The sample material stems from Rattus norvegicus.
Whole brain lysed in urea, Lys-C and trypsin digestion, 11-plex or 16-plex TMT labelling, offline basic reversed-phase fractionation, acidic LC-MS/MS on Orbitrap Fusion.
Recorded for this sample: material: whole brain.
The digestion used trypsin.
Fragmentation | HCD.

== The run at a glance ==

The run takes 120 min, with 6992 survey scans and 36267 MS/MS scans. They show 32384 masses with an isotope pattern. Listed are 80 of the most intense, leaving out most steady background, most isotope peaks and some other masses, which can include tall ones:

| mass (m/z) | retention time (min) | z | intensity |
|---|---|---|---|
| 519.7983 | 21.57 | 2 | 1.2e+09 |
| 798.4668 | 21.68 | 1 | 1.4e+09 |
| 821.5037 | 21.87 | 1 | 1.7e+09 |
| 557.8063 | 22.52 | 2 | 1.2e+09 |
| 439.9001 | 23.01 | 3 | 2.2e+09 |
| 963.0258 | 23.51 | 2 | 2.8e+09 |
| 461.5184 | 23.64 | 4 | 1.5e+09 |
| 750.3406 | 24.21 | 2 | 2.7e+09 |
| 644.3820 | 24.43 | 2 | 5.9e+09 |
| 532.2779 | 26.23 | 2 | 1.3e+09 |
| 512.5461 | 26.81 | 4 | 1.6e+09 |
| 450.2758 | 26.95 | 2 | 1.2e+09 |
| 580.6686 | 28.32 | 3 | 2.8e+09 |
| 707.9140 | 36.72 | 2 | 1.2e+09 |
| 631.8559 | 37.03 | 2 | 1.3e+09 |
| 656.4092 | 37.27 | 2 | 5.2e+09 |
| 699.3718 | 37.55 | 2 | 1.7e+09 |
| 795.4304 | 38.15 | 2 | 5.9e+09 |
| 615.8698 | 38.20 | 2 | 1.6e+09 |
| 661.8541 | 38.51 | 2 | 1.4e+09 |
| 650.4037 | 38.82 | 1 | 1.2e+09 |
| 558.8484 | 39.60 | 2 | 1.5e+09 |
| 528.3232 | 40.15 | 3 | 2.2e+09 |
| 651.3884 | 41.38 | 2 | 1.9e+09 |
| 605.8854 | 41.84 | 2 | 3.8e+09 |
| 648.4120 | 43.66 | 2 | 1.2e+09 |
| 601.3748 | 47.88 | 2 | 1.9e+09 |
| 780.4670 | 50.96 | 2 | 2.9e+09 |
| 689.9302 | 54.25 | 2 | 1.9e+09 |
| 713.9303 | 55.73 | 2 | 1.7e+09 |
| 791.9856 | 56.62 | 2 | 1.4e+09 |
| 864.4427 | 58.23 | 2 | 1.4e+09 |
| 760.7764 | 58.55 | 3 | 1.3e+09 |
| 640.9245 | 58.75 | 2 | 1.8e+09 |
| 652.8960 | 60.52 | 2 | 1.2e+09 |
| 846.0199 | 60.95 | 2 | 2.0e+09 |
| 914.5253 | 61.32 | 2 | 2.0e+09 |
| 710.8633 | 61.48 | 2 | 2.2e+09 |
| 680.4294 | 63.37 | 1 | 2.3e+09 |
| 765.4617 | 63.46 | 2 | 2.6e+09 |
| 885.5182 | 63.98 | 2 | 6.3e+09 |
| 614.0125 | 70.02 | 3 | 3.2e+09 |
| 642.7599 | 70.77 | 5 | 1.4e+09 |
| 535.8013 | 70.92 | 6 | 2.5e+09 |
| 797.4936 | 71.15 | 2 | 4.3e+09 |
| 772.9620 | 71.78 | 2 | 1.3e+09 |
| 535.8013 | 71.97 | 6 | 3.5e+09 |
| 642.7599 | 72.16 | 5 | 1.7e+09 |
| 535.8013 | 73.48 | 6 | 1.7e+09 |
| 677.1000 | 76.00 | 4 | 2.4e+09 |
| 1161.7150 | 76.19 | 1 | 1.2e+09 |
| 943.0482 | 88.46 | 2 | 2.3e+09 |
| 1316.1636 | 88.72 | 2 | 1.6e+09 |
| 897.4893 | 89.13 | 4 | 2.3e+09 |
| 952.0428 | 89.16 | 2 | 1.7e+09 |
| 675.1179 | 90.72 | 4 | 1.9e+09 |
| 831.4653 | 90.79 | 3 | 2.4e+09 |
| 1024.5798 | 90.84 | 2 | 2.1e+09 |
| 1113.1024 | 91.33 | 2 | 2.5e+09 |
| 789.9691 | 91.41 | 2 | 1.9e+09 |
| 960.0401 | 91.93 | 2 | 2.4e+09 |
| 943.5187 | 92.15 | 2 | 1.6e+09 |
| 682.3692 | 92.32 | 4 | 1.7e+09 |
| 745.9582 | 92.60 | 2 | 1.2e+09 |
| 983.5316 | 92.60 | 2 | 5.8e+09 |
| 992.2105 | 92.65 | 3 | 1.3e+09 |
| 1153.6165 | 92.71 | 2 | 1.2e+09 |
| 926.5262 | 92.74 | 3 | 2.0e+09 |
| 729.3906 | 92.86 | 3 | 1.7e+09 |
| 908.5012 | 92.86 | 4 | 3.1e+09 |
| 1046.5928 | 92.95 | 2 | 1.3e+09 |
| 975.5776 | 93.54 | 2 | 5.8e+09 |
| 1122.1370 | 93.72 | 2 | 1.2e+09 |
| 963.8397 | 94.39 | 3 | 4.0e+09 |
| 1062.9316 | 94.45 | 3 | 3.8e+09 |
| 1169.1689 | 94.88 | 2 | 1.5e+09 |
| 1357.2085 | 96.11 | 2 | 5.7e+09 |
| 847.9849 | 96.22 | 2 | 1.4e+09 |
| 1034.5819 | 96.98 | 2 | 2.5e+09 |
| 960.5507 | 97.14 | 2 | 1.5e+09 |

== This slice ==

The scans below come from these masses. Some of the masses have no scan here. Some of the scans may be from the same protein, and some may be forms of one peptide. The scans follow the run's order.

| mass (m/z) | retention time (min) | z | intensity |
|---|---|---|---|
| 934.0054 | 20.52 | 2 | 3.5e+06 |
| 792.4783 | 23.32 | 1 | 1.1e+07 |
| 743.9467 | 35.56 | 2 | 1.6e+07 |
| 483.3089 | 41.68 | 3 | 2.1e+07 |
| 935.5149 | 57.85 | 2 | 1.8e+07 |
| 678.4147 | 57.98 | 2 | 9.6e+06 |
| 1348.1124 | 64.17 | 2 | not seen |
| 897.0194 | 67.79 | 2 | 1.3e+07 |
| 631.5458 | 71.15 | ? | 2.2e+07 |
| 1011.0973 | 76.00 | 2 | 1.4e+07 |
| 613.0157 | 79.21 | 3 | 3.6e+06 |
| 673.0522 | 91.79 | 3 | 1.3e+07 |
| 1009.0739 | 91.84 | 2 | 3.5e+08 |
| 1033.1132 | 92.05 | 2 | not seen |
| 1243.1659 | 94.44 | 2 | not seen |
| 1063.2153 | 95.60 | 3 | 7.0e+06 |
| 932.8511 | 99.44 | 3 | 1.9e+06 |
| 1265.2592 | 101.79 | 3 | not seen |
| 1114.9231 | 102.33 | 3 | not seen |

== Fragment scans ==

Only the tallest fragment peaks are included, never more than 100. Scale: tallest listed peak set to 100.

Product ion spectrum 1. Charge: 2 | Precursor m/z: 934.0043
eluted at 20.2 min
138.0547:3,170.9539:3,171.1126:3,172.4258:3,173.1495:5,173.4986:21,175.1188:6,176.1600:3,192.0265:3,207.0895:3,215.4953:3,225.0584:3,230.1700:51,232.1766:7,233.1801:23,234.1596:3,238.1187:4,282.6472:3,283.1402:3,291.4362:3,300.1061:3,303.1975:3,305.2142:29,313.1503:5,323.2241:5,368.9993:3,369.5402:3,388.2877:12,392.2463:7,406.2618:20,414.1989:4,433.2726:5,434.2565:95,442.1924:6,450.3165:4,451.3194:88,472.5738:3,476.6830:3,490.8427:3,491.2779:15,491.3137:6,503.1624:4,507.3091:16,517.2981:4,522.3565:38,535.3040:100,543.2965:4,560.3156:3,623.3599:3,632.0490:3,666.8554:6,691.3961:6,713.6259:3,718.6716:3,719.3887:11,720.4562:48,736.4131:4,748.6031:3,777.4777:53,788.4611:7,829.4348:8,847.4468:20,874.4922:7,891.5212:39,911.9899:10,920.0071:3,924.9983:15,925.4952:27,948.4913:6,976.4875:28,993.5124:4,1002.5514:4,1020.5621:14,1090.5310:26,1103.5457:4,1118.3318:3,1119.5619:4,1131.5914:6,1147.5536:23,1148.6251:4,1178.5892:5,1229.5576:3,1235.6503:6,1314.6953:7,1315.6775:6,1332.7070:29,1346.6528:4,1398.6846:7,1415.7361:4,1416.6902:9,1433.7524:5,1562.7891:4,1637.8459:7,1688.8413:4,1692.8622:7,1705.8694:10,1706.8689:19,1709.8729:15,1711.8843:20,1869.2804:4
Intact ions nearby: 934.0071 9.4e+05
Fragment matches:
- 451.3194: y1
- 522.3565: y2
- 720.4562: y4
- 777.4777: y5
- 891.5212: y6
- 1020.5621: y7
- 1148.6251: y8
- 1235.6503: y9
- 1332.7070: y10
- 666.8554: y10++
- 1433.7524: y11
- 434.2565: b1
- 535.3040: b2
- 719.3887: b4
- 847.4468: b5
- 976.4875: b6
- 1090.5310: b7
- 1147.5536: b8
- 1416.6902: b11
- 874.4922: y6-NH3
- 1002.5514: y7-H2O
- 1131.5914: y8-NH3
- 1314.6953: y10-H2O
- 1315.6775: y10-NH3
- 1415.7361: y11-H2O
- 517.2981: b2-H2O
- 829.4348: b5-H2O
- 1398.6846: b11-H2O
- 406.2618: a1
- 507.3091: a2
- 691.3961: a4
- 948.4913: a6
- 1119.5619: a8
- 924.9983: precursor-H2O++
- 925.4952: precursor-NH3++
- 313.1503: internal-PSQ
- 414.1989: internal-TPSQ
- 442.1924: internal-PSQE
- 305.2142: tag ion
Ranked matches:
  (+304.21)-ETPSQENGPTAK(+304.21) [0.99]

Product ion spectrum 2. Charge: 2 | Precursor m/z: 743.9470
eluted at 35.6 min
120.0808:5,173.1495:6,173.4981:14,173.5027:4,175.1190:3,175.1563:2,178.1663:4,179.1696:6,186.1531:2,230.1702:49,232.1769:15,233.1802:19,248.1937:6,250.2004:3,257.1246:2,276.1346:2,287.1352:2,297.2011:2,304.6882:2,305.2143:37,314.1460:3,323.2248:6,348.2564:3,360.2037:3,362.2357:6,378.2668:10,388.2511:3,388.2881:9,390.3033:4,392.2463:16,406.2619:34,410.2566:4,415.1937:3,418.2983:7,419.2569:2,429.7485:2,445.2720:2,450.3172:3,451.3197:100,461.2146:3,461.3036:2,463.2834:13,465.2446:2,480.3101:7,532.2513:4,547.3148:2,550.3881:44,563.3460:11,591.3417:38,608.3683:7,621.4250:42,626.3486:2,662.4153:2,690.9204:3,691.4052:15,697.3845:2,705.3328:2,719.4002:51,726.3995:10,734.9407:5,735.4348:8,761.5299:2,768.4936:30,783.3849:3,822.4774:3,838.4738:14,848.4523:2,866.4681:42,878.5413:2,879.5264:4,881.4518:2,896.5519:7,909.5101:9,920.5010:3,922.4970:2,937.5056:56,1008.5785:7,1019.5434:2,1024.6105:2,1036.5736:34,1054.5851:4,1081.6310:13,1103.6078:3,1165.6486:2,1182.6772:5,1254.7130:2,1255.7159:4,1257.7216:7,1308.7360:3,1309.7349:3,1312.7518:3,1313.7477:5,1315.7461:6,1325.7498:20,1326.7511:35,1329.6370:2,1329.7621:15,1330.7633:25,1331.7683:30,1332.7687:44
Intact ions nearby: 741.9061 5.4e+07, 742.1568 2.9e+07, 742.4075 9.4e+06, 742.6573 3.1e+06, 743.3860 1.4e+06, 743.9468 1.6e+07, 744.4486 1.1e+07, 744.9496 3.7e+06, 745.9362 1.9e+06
Fragment matches:
- 451.3197: y1
- 550.3881: y2
- 621.4250: y3
- 768.4936: y4
- 896.5519: y5
- 1081.6310: y7
- 406.2619: b1
- 591.3417: b3
- 719.4002: b4
- 866.4681: b5
- 937.5056: b6
- 1036.5736: b7
- 879.5264: y5-NH3
- 848.4523: b5-H2O
- 1019.5434: b7-NH3
- 378.2668: a1
- 563.3460: a3
- 691.4052: a4
- 838.4738: a5
- 909.5101: a6
- 1008.5785: a7
- 734.9407: precursor-H2O++
- 735.4348: precursor-NH3++
- 276.1346: internal-QF
- 314.1460: internal-NAQ
- 461.2146: internal-NAQF
- 120.0808: imm. F
- 305.2143: tag ion
Ranked matches:
  (+304.21)-TNAQFAVK(+304.21) [0.75]

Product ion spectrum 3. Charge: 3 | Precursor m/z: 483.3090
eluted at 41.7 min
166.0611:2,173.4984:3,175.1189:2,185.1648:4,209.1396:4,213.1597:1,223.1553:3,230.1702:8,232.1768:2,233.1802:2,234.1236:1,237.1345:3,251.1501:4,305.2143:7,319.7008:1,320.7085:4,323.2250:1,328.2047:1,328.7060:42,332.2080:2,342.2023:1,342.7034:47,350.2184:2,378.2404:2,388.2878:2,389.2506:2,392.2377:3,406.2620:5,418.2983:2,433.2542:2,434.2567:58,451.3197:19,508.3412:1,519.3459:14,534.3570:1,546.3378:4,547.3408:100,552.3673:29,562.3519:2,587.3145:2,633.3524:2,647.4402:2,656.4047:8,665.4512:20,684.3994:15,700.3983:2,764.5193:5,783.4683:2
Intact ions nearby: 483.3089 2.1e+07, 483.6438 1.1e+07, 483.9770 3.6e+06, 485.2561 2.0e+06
Fragment matches:
- 451.3197: y1
- 552.3673: y2
- 665.4512: y3
- 764.5193: y4
- 434.2567: b1
- 547.3408: b2
- 684.3994: b3
- 342.7034: b3++
- 783.4683: b4
- 392.2377: b4++
- 534.3570: y2-H2O
- 647.4402: y3-H2O
- 406.2620: a1
- 519.3459: a2
- 656.4047: a3
- 185.1648: internal-VL-CO
- 209.1396: internal-HV-CO
- 213.1597: internal-VL
- 223.1553: internal-LH-CO
- 237.1345: internal-HV
- 251.1501: internal-LH
- 350.2184: internal-LHV
- 305.2143: tag ion
Ranked matches:
  (+304.21)-ELHVLTK(+304.21) [0.99]

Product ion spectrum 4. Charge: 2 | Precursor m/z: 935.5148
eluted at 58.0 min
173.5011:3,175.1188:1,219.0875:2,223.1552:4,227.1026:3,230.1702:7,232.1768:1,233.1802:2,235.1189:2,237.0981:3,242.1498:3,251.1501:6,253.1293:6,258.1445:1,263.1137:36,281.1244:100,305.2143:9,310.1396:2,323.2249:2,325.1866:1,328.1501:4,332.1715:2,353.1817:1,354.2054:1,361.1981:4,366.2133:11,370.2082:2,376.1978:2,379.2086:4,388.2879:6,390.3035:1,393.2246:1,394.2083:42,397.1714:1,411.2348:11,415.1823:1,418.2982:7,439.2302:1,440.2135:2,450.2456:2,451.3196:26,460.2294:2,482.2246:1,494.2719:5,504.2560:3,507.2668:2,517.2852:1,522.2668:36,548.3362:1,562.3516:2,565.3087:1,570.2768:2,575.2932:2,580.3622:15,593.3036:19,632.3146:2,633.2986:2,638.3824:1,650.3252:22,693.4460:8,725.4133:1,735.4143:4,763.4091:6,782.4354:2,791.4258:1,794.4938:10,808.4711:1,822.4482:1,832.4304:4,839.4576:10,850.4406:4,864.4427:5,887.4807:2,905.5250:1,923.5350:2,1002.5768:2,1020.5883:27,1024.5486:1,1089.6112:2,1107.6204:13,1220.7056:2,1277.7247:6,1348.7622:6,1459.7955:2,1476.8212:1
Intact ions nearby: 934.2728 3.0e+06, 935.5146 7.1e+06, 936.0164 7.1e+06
Fragment matches:
- 451.3196: y1
- 580.3622: y2
- 693.4460: y3
- 794.4938: y4
- 923.5350: y5
- 1020.5883: y6
- 1107.6204: y7
- 1220.7056: y8
- 1277.7247: y9
- 1348.7622: y10
- 1476.8212: y11
- 281.1244: b2
- 394.2083: b3
- 522.2668: b4
- 593.3036: b5
- 650.3252: b6
- 763.4091: b7
- 850.4406: b8
- 562.3516: y2-H2O
- 905.5250: y5-H2O
- 1002.5768: y6-H2O
- 1089.6112: y7-H2O
- 1459.7955: y11-NH3
- 263.1137: b2-H2O
- 376.1978: b3-H2O
- 504.2560: b4-H2O
- 575.2932: b5-H2O
- 632.3146: b6-H2O
- 633.2986: b6-NH3
- 832.4304: b8-H2O
- 253.1293: a2
- 366.2133: a3
- 494.2719: a4
- 565.3087: a5
- 735.4143: a7
- 822.4482: a8
- 223.1552: internal-HL-CO
- 227.1026: internal-PE
- 242.1498: internal-LQ
- 251.1501: internal-HL
- 258.1445: internal-GLS
- 310.1396: internal-PET-H2O
- 328.1501: internal-PET
- 370.2082: internal-LQAG
- 379.2086: internal-HLQ
- 415.1823: internal-SPET
- 450.2456: internal-HLQA
- 570.2768: internal-PETLE
- 305.2143: tag ion
Ranked matches:
  (+42.01)-THLQAGLSPETLEK(+304.21) [0.99]

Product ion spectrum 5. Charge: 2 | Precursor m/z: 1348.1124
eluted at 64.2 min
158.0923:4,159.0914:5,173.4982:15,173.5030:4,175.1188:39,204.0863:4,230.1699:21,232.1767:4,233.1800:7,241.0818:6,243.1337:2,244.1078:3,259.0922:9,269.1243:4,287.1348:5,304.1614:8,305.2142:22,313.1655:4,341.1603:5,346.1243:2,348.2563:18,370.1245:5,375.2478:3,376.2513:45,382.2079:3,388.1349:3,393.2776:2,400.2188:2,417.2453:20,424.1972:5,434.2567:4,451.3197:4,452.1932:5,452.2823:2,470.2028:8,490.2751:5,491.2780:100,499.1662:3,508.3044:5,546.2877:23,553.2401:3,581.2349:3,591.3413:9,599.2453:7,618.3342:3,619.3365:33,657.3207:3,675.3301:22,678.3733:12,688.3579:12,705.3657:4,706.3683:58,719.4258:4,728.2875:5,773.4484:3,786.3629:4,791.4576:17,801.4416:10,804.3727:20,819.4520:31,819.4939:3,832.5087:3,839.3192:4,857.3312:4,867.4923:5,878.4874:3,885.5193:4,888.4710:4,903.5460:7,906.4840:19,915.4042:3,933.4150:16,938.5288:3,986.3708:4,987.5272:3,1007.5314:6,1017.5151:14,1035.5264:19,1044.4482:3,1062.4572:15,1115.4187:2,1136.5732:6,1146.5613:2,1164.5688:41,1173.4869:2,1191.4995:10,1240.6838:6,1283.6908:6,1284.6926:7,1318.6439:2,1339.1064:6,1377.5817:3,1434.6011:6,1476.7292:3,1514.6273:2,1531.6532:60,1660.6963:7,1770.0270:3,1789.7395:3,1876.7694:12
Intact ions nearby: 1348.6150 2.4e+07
Fragment matches:
- 175.1188: y1
- 304.1614: y2
- 417.2453: y3
- 546.2877: y4
- 675.3301: y5
- 804.3727: y6
- 933.4150: y7
- 1062.4572: y8
- 1191.4995: y9
- 1377.5817: y10
- 1434.6011: y11
- 1531.6532: y12
- 1660.6963: y13
- 1789.7395: y14
- 1876.7694: y15
- 376.2513: b1
- 491.2780: b2
- 619.3365: b3
- 706.3683: b4
- 819.4520: b5
- 906.4840: b6
- 1035.5264: b7
- 1164.5688: b8
- 1318.6439: b10
- 158.0923: y1-NH3
- 287.1348: y2-NH3
- 400.2188: y3-NH3
- 657.3207: y5-H2O
- 786.3629: y6-H2O
- 915.4042: y7-H2O
- 1044.4482: y8-H2O
- 1173.4869: y9-H2O
- 1514.6273: y12-NH3
- 688.3579: b4-H2O
- 801.4416: b5-H2O
- 888.4710: b6-H2O
- 1017.5151: b7-H2O
- 1146.5613: b8-H2O
- 348.2563: a1
- 591.3413: a3
- 678.3733: a4
- 791.4576: a5
- 878.4874: a6
- 1007.5314: a7
- 1136.5732: a8
- 1339.1064: precursor-H2O++
- 241.0818: internal-EE-H2O
- 243.1337: internal-EL
- 244.1078: internal-GW
- 259.0922: internal-EE
- 341.1603: internal-PGW
- 346.1243: internal-SEE
- 370.1245: internal-EEE-H2O
- 388.1349: internal-EEE
- 470.2028: internal-EPGW
- 599.2453: internal-PGWEE
- 728.2875: internal-PGWEEE
- 159.0914: imm. W
- 305.2142: tag ion
Ranked matches:
  (+304.21)-ADQSISEEPGWEEEEEELER [0.99]

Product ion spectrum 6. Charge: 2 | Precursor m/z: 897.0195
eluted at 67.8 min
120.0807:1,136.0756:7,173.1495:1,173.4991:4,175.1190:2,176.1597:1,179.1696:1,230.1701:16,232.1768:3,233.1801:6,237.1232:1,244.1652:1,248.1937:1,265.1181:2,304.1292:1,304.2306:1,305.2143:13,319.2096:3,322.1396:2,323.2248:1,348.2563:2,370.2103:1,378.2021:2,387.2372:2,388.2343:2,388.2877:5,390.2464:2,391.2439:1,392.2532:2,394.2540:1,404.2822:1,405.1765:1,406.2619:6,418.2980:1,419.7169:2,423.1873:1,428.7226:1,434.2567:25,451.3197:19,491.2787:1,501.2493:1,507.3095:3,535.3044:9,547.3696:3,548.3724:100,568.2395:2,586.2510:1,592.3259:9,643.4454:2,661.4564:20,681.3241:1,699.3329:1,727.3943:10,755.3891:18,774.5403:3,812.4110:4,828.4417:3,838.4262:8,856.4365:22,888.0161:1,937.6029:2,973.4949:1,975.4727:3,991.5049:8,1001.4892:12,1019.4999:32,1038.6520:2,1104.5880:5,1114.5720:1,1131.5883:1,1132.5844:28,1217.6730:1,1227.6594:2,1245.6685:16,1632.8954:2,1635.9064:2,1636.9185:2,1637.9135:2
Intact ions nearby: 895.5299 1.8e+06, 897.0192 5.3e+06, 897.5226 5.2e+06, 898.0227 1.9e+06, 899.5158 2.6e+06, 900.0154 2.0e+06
Fragment matches:
- 451.3197: y1
- 548.3724: y2
- 661.4564: y3
- 774.5403: y4
- 937.6029: y5
- 1038.6520: y6
- 434.2567: b1
- 535.3044: b2
- 592.3259: b3
- 755.3891: b4
- 856.4365: b5
- 1019.4999: b6
- 1132.5844: b7
- 1245.6685: b8
- 643.4454: y3-H2O
- 838.4262: b5-H2O
- 1001.4892: b6-H2O
- 1114.5720: b7-H2O
- 1227.6594: b8-H2O
- 406.2619: a1
- 507.3095: a2
- 727.3943: a4
- 828.4417: a5
- 991.5049: a6
- 1104.5880: a7
- 1217.6730: a8
- 888.0161: precursor-H2O++
- 237.1232: internal-YT-CO
- 265.1181: internal-YT
- 304.1292: internal-TGY-H2O
- 322.1396: internal-TGY
- 378.2021: internal-TYI
- 423.1873: internal-TGYT
- 136.0756: imm. Y
- 305.2143: tag ion
Ranked matches:
  (+304.21)-ETGYTYILPK(+304.21) [0.99]

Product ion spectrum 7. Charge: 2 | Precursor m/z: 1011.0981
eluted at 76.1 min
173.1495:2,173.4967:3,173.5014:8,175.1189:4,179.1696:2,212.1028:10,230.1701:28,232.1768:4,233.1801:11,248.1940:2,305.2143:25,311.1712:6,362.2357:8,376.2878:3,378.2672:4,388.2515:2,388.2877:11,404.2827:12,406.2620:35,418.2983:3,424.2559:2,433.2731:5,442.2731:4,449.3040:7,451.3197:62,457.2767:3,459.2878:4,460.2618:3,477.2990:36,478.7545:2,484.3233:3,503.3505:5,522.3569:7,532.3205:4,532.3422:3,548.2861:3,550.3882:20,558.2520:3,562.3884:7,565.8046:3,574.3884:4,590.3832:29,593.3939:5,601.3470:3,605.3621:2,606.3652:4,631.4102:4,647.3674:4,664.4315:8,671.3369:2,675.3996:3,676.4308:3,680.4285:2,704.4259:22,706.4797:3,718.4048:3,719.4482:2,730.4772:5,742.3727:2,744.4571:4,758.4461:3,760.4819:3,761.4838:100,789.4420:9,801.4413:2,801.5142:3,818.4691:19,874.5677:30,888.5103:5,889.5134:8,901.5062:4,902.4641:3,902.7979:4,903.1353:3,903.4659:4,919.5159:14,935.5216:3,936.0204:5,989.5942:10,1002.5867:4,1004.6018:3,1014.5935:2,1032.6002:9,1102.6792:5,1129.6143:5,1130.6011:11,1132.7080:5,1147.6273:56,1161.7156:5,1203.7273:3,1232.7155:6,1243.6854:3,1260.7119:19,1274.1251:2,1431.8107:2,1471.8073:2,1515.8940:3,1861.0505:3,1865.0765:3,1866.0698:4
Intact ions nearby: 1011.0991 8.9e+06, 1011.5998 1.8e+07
Fragment matches:
- 451.3197: y1
- 550.3882: y2
- 664.4315: y3
- 761.4838: y4
- 874.5677: y5
- 989.5942: y6
- 1102.6792: y7
- 1203.7273: y8
- 1431.8107: y10
- 406.2620: b1
- 477.2990: b2
- 590.3832: b3
- 704.4259: b4
- 818.4691: b5
- 919.5159: b6
- 1032.6002: b7
- 1147.6273: b8
- 1260.7119: b9
- 1471.8073: b11
- 744.4571: y4-NH3
- 459.2878: b2-H2O
- 801.4413: b5-NH3
- 901.5062: b6-H2O
- 1014.5935: b7-H2O
- 1129.6143: b8-H2O
- 1130.6011: b8-NH3
- 1243.6854: b9-NH3
- 378.2672: a1
- 449.3040: a2
- 562.3884: a3
- 676.4308: a4
- 1004.6018: a7
- 1232.7155: a9
- 1002.5867: precursor-NH3++
- 212.1028: internal-PN
- 311.1712: internal-PNV
- 424.2559: internal-LPNV
- 305.2143: tag ion
Ranked matches:
  (+304.21)-TALNNTLDLPNVK(+304.21) [0.99]

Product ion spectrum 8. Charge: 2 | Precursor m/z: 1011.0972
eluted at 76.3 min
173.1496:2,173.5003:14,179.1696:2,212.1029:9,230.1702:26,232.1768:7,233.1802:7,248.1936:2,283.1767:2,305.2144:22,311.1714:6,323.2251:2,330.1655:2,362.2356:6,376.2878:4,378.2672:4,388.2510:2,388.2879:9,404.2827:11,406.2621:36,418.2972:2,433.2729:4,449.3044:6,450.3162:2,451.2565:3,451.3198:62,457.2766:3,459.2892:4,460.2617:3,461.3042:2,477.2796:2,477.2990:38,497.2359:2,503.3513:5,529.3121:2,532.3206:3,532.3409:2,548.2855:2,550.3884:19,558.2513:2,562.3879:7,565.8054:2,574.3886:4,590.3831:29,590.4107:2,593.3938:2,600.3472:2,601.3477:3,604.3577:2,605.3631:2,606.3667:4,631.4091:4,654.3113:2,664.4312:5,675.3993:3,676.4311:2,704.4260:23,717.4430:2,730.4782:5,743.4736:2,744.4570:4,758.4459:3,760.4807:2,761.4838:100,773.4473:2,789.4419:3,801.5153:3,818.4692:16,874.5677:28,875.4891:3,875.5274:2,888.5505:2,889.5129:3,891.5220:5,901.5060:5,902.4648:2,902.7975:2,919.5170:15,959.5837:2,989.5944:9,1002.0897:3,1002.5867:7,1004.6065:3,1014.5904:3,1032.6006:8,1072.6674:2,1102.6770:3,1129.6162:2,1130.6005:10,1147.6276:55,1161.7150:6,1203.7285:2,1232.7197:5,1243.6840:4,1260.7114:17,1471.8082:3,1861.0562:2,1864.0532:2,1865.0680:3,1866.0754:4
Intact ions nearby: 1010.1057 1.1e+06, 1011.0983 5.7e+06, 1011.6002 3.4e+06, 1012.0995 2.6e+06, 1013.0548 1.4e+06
Same precursor as scan 7 and at about the same time. Recurring here: scan 7's y1, y2, y3, y4, y5, y6, y7 and y8.
Fragment matches:
- 451.3198: y1
- 550.3884: y2
- 664.4312: y3
- 761.4838: y4
- 874.5677: y5
- 989.5944: y6
- 1102.6770: y7
- 1203.7285: y8
- 406.2621: b1
- 477.2990: b2
- 590.3831: b3
- 704.4260: b4
- 818.4692: b5
- 919.5170: b6
- 1032.6006: b7
- 1147.6276: b8
- 1260.7114: b9
- 1471.8082: b11
- 743.4736: y4-H2O
- 744.4570: y4-NH3
- 459.2892: b2-H2O
- 901.5060: b6-H2O
- 1014.5904: b7-H2O
- 1129.6162: b8-H2O
- 1130.6005: b8-NH3
- 1243.6840: b9-NH3
- 378.2672: a1
- 449.3044: a2
- 562.3879: a3
- 676.4311: a4
- 891.5220: a6
- 1004.6065: a7
- 1232.7197: a9
- 1002.0897: precursor-H2O++
- 1002.5867: precursor-NH3++
- 212.1029: internal-PN
- 311.1714: internal-PNV
- 330.1655: internal-TLD
- 305.2144: tag ion
Ranked matches:
  (+304.21)-TALNNTLDLPNVK(+304.21) [0.99]

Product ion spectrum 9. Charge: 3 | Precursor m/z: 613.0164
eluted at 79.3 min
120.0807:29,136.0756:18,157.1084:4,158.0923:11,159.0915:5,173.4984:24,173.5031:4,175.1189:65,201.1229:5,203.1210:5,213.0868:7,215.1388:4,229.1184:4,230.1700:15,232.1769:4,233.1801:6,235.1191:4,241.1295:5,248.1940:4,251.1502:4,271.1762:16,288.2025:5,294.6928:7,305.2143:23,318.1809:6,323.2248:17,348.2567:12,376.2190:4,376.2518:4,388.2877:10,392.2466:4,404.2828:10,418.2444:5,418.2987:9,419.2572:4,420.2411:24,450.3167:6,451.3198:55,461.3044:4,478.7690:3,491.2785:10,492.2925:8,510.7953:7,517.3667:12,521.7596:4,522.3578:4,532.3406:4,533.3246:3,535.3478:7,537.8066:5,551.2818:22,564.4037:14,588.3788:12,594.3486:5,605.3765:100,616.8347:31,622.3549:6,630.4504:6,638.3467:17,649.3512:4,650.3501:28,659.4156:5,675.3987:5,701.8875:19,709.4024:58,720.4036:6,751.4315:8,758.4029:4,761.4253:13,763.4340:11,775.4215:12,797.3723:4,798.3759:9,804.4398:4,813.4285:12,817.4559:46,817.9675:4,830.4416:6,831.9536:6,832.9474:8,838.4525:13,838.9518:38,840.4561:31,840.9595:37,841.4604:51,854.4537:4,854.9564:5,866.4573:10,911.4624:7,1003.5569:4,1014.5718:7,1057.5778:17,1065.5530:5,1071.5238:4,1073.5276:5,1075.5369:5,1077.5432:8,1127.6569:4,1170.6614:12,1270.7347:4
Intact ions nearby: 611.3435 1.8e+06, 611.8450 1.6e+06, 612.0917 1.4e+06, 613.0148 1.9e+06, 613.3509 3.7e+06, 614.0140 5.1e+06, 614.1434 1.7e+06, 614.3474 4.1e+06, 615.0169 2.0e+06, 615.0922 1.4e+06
Fragment matches:
- 175.1189: y1
- 288.2025: y2
- 492.2925: y4
- 605.3765: y5
- 720.4036: y6
- 817.4559: y7
- 537.8066: y9++
- 594.3486: y10++
- 709.4024: y12++
- 420.2411: b1
- 551.2818: b2
- 650.3501: b3
- 763.4340: b4
- 510.7953: b6++
- 616.8347: b8++
- 701.8875: b10++
- 775.4215: b11++
- 157.1084: y1-H2O
- 158.0923: y1-NH3
- 271.1762: y2-NH3
- 418.2444: y3-NH3
- 478.7690: y8-NH3++
- 1057.5778: y9-NH3
- 1170.6614: y10-NH3
- 1003.5569: b6-NH3
- 392.2466: a1
- 622.3549: a3
- 201.1229: internal-DI-CO
- 213.0868: internal-PD
- 215.1388: internal-IT
- 229.1184: internal-DI
- 318.1809: internal-IGF
- 120.0807: imm. F
- 305.2143: tag ion
Ranked matches:
  (+304.21)-DMVITRPDIGFLR [0.99]

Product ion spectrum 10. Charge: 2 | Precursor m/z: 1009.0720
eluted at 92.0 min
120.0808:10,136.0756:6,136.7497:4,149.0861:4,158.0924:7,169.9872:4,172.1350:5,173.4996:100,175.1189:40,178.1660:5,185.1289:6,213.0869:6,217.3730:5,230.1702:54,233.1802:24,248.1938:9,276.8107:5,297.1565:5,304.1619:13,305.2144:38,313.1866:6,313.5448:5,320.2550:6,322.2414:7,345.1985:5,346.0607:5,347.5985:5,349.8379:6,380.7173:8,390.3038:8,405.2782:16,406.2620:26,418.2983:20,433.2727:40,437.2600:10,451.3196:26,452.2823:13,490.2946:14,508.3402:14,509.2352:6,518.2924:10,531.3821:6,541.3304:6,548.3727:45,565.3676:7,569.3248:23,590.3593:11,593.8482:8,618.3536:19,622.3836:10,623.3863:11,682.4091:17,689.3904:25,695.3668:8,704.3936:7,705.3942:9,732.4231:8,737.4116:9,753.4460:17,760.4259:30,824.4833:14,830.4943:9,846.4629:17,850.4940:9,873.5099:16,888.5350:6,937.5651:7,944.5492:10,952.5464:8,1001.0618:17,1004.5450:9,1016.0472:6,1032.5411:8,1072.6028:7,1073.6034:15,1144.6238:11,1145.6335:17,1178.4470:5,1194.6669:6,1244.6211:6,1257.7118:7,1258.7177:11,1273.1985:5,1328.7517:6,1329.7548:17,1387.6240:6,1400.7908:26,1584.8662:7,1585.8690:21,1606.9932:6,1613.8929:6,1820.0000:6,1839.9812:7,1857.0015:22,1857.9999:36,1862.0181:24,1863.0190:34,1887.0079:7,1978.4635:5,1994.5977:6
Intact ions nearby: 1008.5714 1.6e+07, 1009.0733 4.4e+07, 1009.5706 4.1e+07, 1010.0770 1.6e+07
Fragment matches:
- 175.1189: y1
- 304.1619: y2
- 518.2924: y4
- 704.3936: y6
- 1073.6034: y9
- 1144.6238: y10
- 1257.7118: y11
- 1328.7517: y12
- 1584.8662: y15
- 433.2727: b1
- 490.2946: b2
- 618.3536: b3
- 689.3904: b4
- 760.4259: b5
- 873.5099: b6
- 944.5492: b7
- 1072.6028: b8
- 1400.7908: b11
- 158.0924: y1-NH3
- 405.2782: a1
- 590.3593: a3
- 313.1866: internal-LAQ
- 305.2144: tag ion
- 1258.7177: y11 isotope
Ranked matches:
  (+304.21)-QGQAALAQLQSVLTER [0.99]
Probable co-eluting peptide: (+304.21)-GELQNWPDLLPK(+304.21), charge 2, m/z 1009.58; its peaks: y1 451.3196, y2 548.3727, b4 732.4231, b5 846.4629, b6 1032.5411, b8 1244.6211

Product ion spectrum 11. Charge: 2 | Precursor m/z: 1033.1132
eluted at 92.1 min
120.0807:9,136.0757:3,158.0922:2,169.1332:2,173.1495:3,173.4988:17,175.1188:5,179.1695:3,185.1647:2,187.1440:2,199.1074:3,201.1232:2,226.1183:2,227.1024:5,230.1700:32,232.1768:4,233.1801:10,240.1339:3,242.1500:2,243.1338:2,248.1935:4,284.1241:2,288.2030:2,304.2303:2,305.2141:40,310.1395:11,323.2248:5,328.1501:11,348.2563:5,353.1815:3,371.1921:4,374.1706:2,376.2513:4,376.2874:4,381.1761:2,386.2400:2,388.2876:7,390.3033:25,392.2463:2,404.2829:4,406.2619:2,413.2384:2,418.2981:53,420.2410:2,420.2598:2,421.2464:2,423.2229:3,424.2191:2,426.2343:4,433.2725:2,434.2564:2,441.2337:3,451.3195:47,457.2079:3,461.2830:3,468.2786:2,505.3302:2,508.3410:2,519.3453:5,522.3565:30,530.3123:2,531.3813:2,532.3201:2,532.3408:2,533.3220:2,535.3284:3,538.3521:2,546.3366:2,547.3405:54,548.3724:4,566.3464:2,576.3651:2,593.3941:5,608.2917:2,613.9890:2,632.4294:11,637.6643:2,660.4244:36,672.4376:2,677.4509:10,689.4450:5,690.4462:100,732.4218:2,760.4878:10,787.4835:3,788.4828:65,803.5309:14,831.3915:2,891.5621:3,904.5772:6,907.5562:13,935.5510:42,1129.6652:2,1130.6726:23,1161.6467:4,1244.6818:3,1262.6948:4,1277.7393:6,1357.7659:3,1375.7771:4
Fragment matches:
- 451.3195: y1
- 522.3565: y2
- 593.3941: y3
- 690.4462: y4
- 803.5309: y5
- 904.5772: y6
- 1130.6726: y8
- 1277.7393: y9
- 418.2981: b1
- 547.3405: b2
- 660.4244: b3
- 788.4828: b4
- 935.5510: b5
- 1161.6467: b7
- 1262.6948: b8
- 1375.7771: b9
- 505.3302: y2-NH3
- 576.3651: y3-NH3
- 672.4376: y4-H2O
- 1244.6818: b8-H2O
- 1357.7659: b9-H2O
- 390.3033: a1
- 519.3453: a2
- 632.4294: a3
- 760.4878: a4
- 907.5562: a5
- 199.1074: internal-PE-CO
- 227.1024: internal-PE
- 240.1339: internal-PAA
- 242.1500: internal-LQ
- 243.1338: internal-EL
- 310.1395: internal-PET-H2O
- 328.1501: internal-PET
- 353.1815: internal-ELQ-H2O
- 371.1921: internal-ELQ
- 374.1706: internal-FPE
- 441.2337: internal-PETL
- 120.0807: imm. F
- 305.2141: tag ion
Ranked matches:
  (+304.21)-IELQFPETLPAAK(+304.21) [0.99]

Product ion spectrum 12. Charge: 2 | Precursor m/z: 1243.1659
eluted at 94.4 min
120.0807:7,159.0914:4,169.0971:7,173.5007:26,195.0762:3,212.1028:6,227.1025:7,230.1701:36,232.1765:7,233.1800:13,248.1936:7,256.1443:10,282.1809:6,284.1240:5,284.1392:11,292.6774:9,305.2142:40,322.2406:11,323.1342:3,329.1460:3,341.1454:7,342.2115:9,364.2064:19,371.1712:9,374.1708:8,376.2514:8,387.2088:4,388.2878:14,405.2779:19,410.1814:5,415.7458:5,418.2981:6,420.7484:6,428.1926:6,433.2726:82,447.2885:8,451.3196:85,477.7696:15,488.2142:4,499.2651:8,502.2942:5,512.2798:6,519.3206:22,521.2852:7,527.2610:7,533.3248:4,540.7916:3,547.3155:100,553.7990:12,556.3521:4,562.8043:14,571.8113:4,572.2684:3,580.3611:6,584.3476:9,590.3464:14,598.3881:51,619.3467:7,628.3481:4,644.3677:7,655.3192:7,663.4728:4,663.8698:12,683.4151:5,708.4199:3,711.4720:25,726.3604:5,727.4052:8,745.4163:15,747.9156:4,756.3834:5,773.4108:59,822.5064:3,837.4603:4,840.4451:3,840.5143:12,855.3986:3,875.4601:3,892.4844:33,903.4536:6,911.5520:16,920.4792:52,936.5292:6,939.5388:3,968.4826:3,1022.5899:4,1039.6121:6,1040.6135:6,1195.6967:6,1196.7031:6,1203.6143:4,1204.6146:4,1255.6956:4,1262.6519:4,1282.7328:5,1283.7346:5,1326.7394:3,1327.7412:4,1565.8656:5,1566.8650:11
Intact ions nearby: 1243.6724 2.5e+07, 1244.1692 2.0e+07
Fragment matches:
- 451.3196: y1
- 598.3881: y2
- 711.4720: y3
- 840.5143: y4
- 911.5520: y5
- 1039.6121: y6
- 1195.6967: y8
- 1282.7328: y9
- 1565.8656: y11
- 433.2726: b1
- 547.3155: b2
- 644.3677: b3
- 773.4108: b4
- 920.4792: b5
- 1203.6143: b7
- 822.5064: y4-H2O
- 1022.5899: y6-NH3
- 756.3834: b4-NH3
- 903.4536: b5-NH3
- 405.2779: a1
- 519.3206: a2
- 745.4163: a4
- 892.4844: a5
- 212.1028: internal-NP
- 227.1025: internal-PE
- 256.1443: internal-PW-CO
- 284.1392: internal-PW
- 323.1342: internal-NPE-H2O
- 329.1460: internal-QAE
- 341.1454: internal-NPE
- 371.1712: internal-PWS
- 374.1708: internal-PEF
- 428.1926: internal-PWSG
- 488.2142: internal-NPEF
- 527.2610: internal-PWSGV
- 655.3192: internal-PWSGVQ
- 120.0807: imm. F
- 159.0914: imm. W
- 305.2142: tag ion
- 1040.6135: y6 isotope
- 1196.7031: y8 isotope
- 1204.6146: b7 isotope
- 1283.7346: y9 isotope
Ranked matches:
  (+304.21)-QNPEFPWSGVQAEIFK(+304.21) [0.99]

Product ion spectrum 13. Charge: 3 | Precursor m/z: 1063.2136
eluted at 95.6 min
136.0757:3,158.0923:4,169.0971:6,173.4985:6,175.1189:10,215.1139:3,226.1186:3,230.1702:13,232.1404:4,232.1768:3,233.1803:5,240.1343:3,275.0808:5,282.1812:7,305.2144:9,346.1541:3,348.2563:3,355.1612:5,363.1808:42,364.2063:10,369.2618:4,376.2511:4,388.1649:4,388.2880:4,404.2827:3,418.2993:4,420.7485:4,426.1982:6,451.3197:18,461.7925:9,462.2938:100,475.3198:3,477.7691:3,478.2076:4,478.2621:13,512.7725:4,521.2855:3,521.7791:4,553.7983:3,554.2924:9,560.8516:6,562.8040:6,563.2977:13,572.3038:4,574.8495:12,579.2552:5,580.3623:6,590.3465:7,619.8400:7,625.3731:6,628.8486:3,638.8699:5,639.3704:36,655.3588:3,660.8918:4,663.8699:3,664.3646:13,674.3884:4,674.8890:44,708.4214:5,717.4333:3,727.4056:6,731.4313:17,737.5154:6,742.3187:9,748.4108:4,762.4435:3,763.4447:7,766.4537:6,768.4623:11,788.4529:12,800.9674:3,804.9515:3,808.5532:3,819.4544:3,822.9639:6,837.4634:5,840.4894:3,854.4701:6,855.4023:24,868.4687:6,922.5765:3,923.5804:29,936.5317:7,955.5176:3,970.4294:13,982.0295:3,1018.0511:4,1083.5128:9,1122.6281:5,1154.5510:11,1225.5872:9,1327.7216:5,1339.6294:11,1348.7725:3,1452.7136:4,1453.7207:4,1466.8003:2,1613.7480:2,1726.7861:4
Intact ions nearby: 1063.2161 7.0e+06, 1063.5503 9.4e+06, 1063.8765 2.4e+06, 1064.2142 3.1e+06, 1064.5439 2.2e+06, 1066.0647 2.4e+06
Fragment matches:
- 175.1189: y1
- 232.1404: y2
- 363.1808: y3
- 478.2076: y4
- 579.2552: y5
- 742.3187: y6
- 855.4023: y7
- 970.4294: y8
- 1083.5128: y9
- 1154.5510: y10
- 1225.5872: y11
- 1339.6294: y12
- 1452.7136: y13
- 1726.7861: y15
- 737.5154: b1
- 369.2618: b1++
- 808.5532: b2
- 923.5804: b3
- 462.2938: b3++
- 574.8495: b5++
- 639.3704: b6++
- 1348.7725: b7
- 674.8890: b7++
- 731.4313: b8++
- 788.4529: b9++
- 868.4687: b10++
- 982.0295: b12++
- 158.0923: y1-NH3
- 215.1139: y2-NH3
- 346.1541: y3-NH3
- 226.1186: internal-PQ
- 275.0808: internal-NC(+57.02)
- 355.1612: internal-PQE
- 388.1649: internal-INC(+57.02)
- 426.1982: internal-PQEA
- 136.0757: imm. Y
- 305.2144: tag ion
- 1453.7207: y13 isotope
Ranked matches:
  (+304.21)-K(+304.21)ADPQEAINC(+57.02)LNAAIDIYTDMGR [0.99]
Probable co-eluting peptide: (+304.21)-AVDHINSTIAPALISSGLSVVEQEK(+304.21), charge 3, m/z 1062.93; its peaks: y1 451.3197, b2 475.3198, y2 580.3623, b3 590.3465, y3 708.4214, b4 727.4056, y4 837.4634, b5 840.4894, y5 936.5317, y7 1122.6281, y11 1466.8003

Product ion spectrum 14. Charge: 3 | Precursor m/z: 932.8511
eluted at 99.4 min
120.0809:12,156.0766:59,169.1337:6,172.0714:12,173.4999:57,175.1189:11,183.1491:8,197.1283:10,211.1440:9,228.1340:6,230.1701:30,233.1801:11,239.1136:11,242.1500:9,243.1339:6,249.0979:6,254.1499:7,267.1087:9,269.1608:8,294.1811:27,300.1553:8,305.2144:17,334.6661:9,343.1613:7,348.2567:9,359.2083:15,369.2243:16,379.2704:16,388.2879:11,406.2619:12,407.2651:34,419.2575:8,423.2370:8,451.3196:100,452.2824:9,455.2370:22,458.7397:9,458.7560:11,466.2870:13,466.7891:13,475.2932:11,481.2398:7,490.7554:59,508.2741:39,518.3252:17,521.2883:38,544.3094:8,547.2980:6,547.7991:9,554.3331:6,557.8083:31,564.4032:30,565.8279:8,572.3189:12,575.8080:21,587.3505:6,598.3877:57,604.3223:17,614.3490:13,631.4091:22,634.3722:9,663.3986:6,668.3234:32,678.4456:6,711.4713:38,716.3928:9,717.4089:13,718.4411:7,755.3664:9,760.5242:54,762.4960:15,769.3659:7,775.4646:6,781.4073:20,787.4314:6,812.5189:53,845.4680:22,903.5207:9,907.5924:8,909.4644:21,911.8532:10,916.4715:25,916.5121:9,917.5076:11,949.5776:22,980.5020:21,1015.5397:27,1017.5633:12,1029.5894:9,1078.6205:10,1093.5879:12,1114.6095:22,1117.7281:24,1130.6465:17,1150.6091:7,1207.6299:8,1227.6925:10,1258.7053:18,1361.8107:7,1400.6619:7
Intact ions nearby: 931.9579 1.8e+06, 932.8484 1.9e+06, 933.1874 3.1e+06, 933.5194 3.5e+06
Fragment matches:
- 451.3196: y1
- 598.3877: y2
- 711.4713: y3
- 812.5189: y4
- 949.5776: y5
- 475.2932: y5++
- 1078.6205: y6
- 1361.8107: y9
- 406.2619: b1
- 521.2883: b2
- 668.3234: b3
- 781.4073: b4
- 909.4644: b5
- 980.5020: b6
- 1093.5879: b7
- 1150.6091: b8
- 1207.6299: b9
- 466.2870: y5-H2O++
- 587.3505: y7-H2O++
- 604.3223: b3-CH4SO
- 717.4089: b4-CH4SO
- 845.4680: b5-CH4SO
- 1029.5894: b7-CH4SO
- 228.1340: internal-LGG
- 242.1500: internal-ALG
- 300.1553: internal-EGI
- 343.1613: internal-GGVE
- 481.2398: internal-LEHT
- 120.0809: imm. F
- 305.2144: tag ion
- 466.7891: y5-H2O++ isotope
Ranked matches:
  (+304.21)-TDM(+15.99)IQALGGVEGILEHTLFK(+304.21) [0.99]

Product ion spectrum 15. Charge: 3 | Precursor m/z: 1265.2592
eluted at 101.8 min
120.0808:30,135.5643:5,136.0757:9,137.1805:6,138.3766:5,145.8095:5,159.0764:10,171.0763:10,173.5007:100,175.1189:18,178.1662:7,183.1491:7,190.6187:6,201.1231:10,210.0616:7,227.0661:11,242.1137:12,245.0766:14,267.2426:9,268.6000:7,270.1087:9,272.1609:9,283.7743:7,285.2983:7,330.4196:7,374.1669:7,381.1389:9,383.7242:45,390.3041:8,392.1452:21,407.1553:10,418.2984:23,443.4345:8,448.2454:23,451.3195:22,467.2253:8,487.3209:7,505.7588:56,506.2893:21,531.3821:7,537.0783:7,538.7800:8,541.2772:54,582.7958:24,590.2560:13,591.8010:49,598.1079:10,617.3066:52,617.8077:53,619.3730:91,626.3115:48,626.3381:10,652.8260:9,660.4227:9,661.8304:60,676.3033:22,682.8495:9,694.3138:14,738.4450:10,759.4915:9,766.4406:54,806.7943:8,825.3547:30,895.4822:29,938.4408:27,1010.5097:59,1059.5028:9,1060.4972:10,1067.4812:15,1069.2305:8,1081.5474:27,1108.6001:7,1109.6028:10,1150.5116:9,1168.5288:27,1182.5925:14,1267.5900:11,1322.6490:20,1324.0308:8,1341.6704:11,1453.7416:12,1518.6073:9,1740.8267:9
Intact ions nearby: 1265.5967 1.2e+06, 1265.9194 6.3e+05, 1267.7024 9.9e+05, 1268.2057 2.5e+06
Fragment matches:
- 175.1189: y1
- 467.2253: y3
- 506.2893: b2
- 619.3730: b3
- 766.4406: b4
- 895.4822: b5
- 1010.5097: b6
- 1081.5474: b7
- 1182.5925: b8
- 1453.7416: b11
- 825.3547: y7-CH4SO
- 938.4408: y8-CH4SO
- 1067.4812: y9-CH4SO
- 1168.5288: y10-CH4SO
- 1267.5900: y11-CH4SO
- 1322.6490: b10-H2O
- 738.4450: a4
- 272.1609: internal-SAL
- 374.1669: internal-TGQS
- 392.1452: internal-FED
- 407.1553: internal-YEN
- 120.0808: imm. F
- 136.0757: imm. Y
Ranked matches:
  (+304.21)-SNLFEDATSALVTGQSYENMVTEIM(+15.99)SMGYER [0.40]
  (+304.21)-SNLFEDATSALVTGQSYENM(+15.99)VTEIMSMGYER [0.30]
  (+304.21)-SNLFEDATSALVTGQSYENMVTEIMSM(+15.99)GYER [0.20]
Too few site-determining ions to place the modification firmly.

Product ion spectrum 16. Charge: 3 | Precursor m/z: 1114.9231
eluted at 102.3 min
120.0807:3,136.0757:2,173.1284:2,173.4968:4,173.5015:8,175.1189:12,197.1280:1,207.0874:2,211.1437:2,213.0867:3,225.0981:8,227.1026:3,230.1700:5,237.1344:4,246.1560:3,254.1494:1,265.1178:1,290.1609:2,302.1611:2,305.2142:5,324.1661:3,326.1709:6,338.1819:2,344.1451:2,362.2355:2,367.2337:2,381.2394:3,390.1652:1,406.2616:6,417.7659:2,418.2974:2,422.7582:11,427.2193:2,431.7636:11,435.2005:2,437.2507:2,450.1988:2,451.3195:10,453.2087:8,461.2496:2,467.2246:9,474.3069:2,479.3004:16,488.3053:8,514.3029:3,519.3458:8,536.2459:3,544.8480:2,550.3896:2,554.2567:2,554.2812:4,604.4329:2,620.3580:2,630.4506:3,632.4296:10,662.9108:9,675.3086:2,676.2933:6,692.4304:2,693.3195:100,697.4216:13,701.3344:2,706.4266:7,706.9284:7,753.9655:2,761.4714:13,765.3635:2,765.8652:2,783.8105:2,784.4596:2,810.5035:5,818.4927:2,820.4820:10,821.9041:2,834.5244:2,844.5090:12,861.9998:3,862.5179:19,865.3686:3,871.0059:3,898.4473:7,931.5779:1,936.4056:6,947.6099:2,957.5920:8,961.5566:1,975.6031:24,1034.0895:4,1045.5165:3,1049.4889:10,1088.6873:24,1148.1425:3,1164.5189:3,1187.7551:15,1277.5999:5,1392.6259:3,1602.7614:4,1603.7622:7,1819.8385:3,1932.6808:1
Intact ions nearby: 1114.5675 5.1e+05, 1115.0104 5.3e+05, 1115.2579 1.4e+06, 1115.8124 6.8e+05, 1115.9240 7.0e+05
Fragment matches:
- 175.1189: y1
- 467.2246: y3
- 693.3195: y5
- 865.3686: y7
- 936.4056: y8
- 1049.4889: y9
- 1164.5189: y10
- 1277.5999: y11
- 1392.6259: y12
- 1602.7614: y14
- 406.2616: b1
- 519.3458: b2
- 632.4296: b3
- 761.4714: b4
- 862.5179: b5
- 975.6031: b6
- 1088.6873: b7
- 1187.7551: b8
- 662.9108: b9++
- 706.4266: b10++
- 820.4820: b12++
- 871.0059: b13++
- 450.1988: y3-NH3
- 675.3086: y5-H2O
- 676.2933: y5-NH3
- 844.5090: b5-H2O
- 957.5920: b6-H2O
- 697.4216: b10-H2O++
- 753.9655: b11-H2O++
- 861.9998: b13-H2O++
- 604.4329: a3
- 834.5244: a5
- 947.6099: a6
- 207.0874: internal-HS-H2O
- 211.1437: internal-PL
- 213.0867: internal-DP
- 225.0981: internal-HS
- 227.1026: internal-PE
- 237.1344: internal-VH
- 324.1661: internal-VHS
- 326.1709: internal-PLD
- 338.1819: internal-HSL
- 344.1451: internal-DID
- 390.1652: internal-PEY
- 427.2193: internal-LDTP
- 437.2507: internal-LVHS
- 453.2087: internal-HSLD
- 554.2812: internal-PLDID
- 136.0757: imm. Y
- 305.2142: tag ion
- 706.9284: b10++ isotope
- 1603.7622: y14 isotope
Ranked matches:
  (+304.21)-TLLETLLVHSLDTPLDIDIAGDPEYER [0.99]

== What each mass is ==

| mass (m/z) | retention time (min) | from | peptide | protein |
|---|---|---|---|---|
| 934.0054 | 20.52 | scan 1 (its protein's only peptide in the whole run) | (+304.21)-ETPSQENGPTAK(+304.21) | Ppm1g (rests on one peptide) |
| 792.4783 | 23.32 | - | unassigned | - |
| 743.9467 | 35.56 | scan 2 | (+304.21)-TNAQFAVK(+304.21) (uncertain) | - |
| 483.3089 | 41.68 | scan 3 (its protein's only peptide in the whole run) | (+304.21)-ELHVLTK(+304.21) | Pm20d2 (rests on one peptide) |
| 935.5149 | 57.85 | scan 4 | (+42.01)-THLQAGLSPETLEK(+304.21) | Clvs2 |
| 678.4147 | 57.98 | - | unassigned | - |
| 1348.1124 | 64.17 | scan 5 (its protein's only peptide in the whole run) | (+304.21)-ADQSISEEPGWEEEEEELER | Bsdc1 (rests on one peptide) |
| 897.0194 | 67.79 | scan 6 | (+304.21)-ETGYTYILPK(+304.21) | Prpf8 |
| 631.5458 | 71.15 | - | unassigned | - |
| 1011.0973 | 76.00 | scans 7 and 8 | (+304.21)-TALNNTLDLPNVK(+304.21) | Washc5 |
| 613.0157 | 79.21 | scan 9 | (+304.21)-DMVITRPDIGFLR | Clvs2 |
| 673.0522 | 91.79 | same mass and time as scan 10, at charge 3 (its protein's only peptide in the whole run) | (+304.21)-QGQAALAQLQSVLTER | Tbcc (rests on one peptide) |
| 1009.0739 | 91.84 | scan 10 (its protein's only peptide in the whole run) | (+304.21)-QGQAALAQLQSVLTER | Tbcc (rests on one peptide) |
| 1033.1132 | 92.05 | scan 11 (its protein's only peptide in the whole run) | (+304.21)-IELQFPETLPAAK(+304.21) | Cntn3 (rests on one peptide) |
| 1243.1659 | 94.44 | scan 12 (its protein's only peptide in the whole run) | (+304.21)-QNPEFPWSGVQAEIFK(+304.21) | Ttll12 (rests on one peptide) |
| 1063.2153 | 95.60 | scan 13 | (+304.21)-K(+304.21)ADPQEAINC(+57.02)LNAAIDIYTDMGR | Napb |
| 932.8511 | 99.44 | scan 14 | (+304.21)-TDM(+15.99)IQALGGVEGILEHTLFK(+304.21) | Prpf8 |
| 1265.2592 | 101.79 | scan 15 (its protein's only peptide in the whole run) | (+304.21)-SNLFEDATSALVTGQSYENMVTEIM(+15.99)SMGYER (site uncertain) | Rad23b (rests on one peptide) |
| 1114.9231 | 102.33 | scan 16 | (+304.21)-TLLETLLVHSLDTPLDIDIAGDPEYER | Pcdh1 |

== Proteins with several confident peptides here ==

- Scans 4 and 9: 2 peptides of Clavesin-2 (Clvs2, A6JUQ6). These scans cover residues 2-15 and 36-48 of its 327 residues.
- Scans 6 and 14: 2 peptides of Pre-mRNA-processing-splicing factor 8 (Prpf8, G3V6H2). These scans cover residues 1472-1491 and 2099-2108 of its 2335 residues.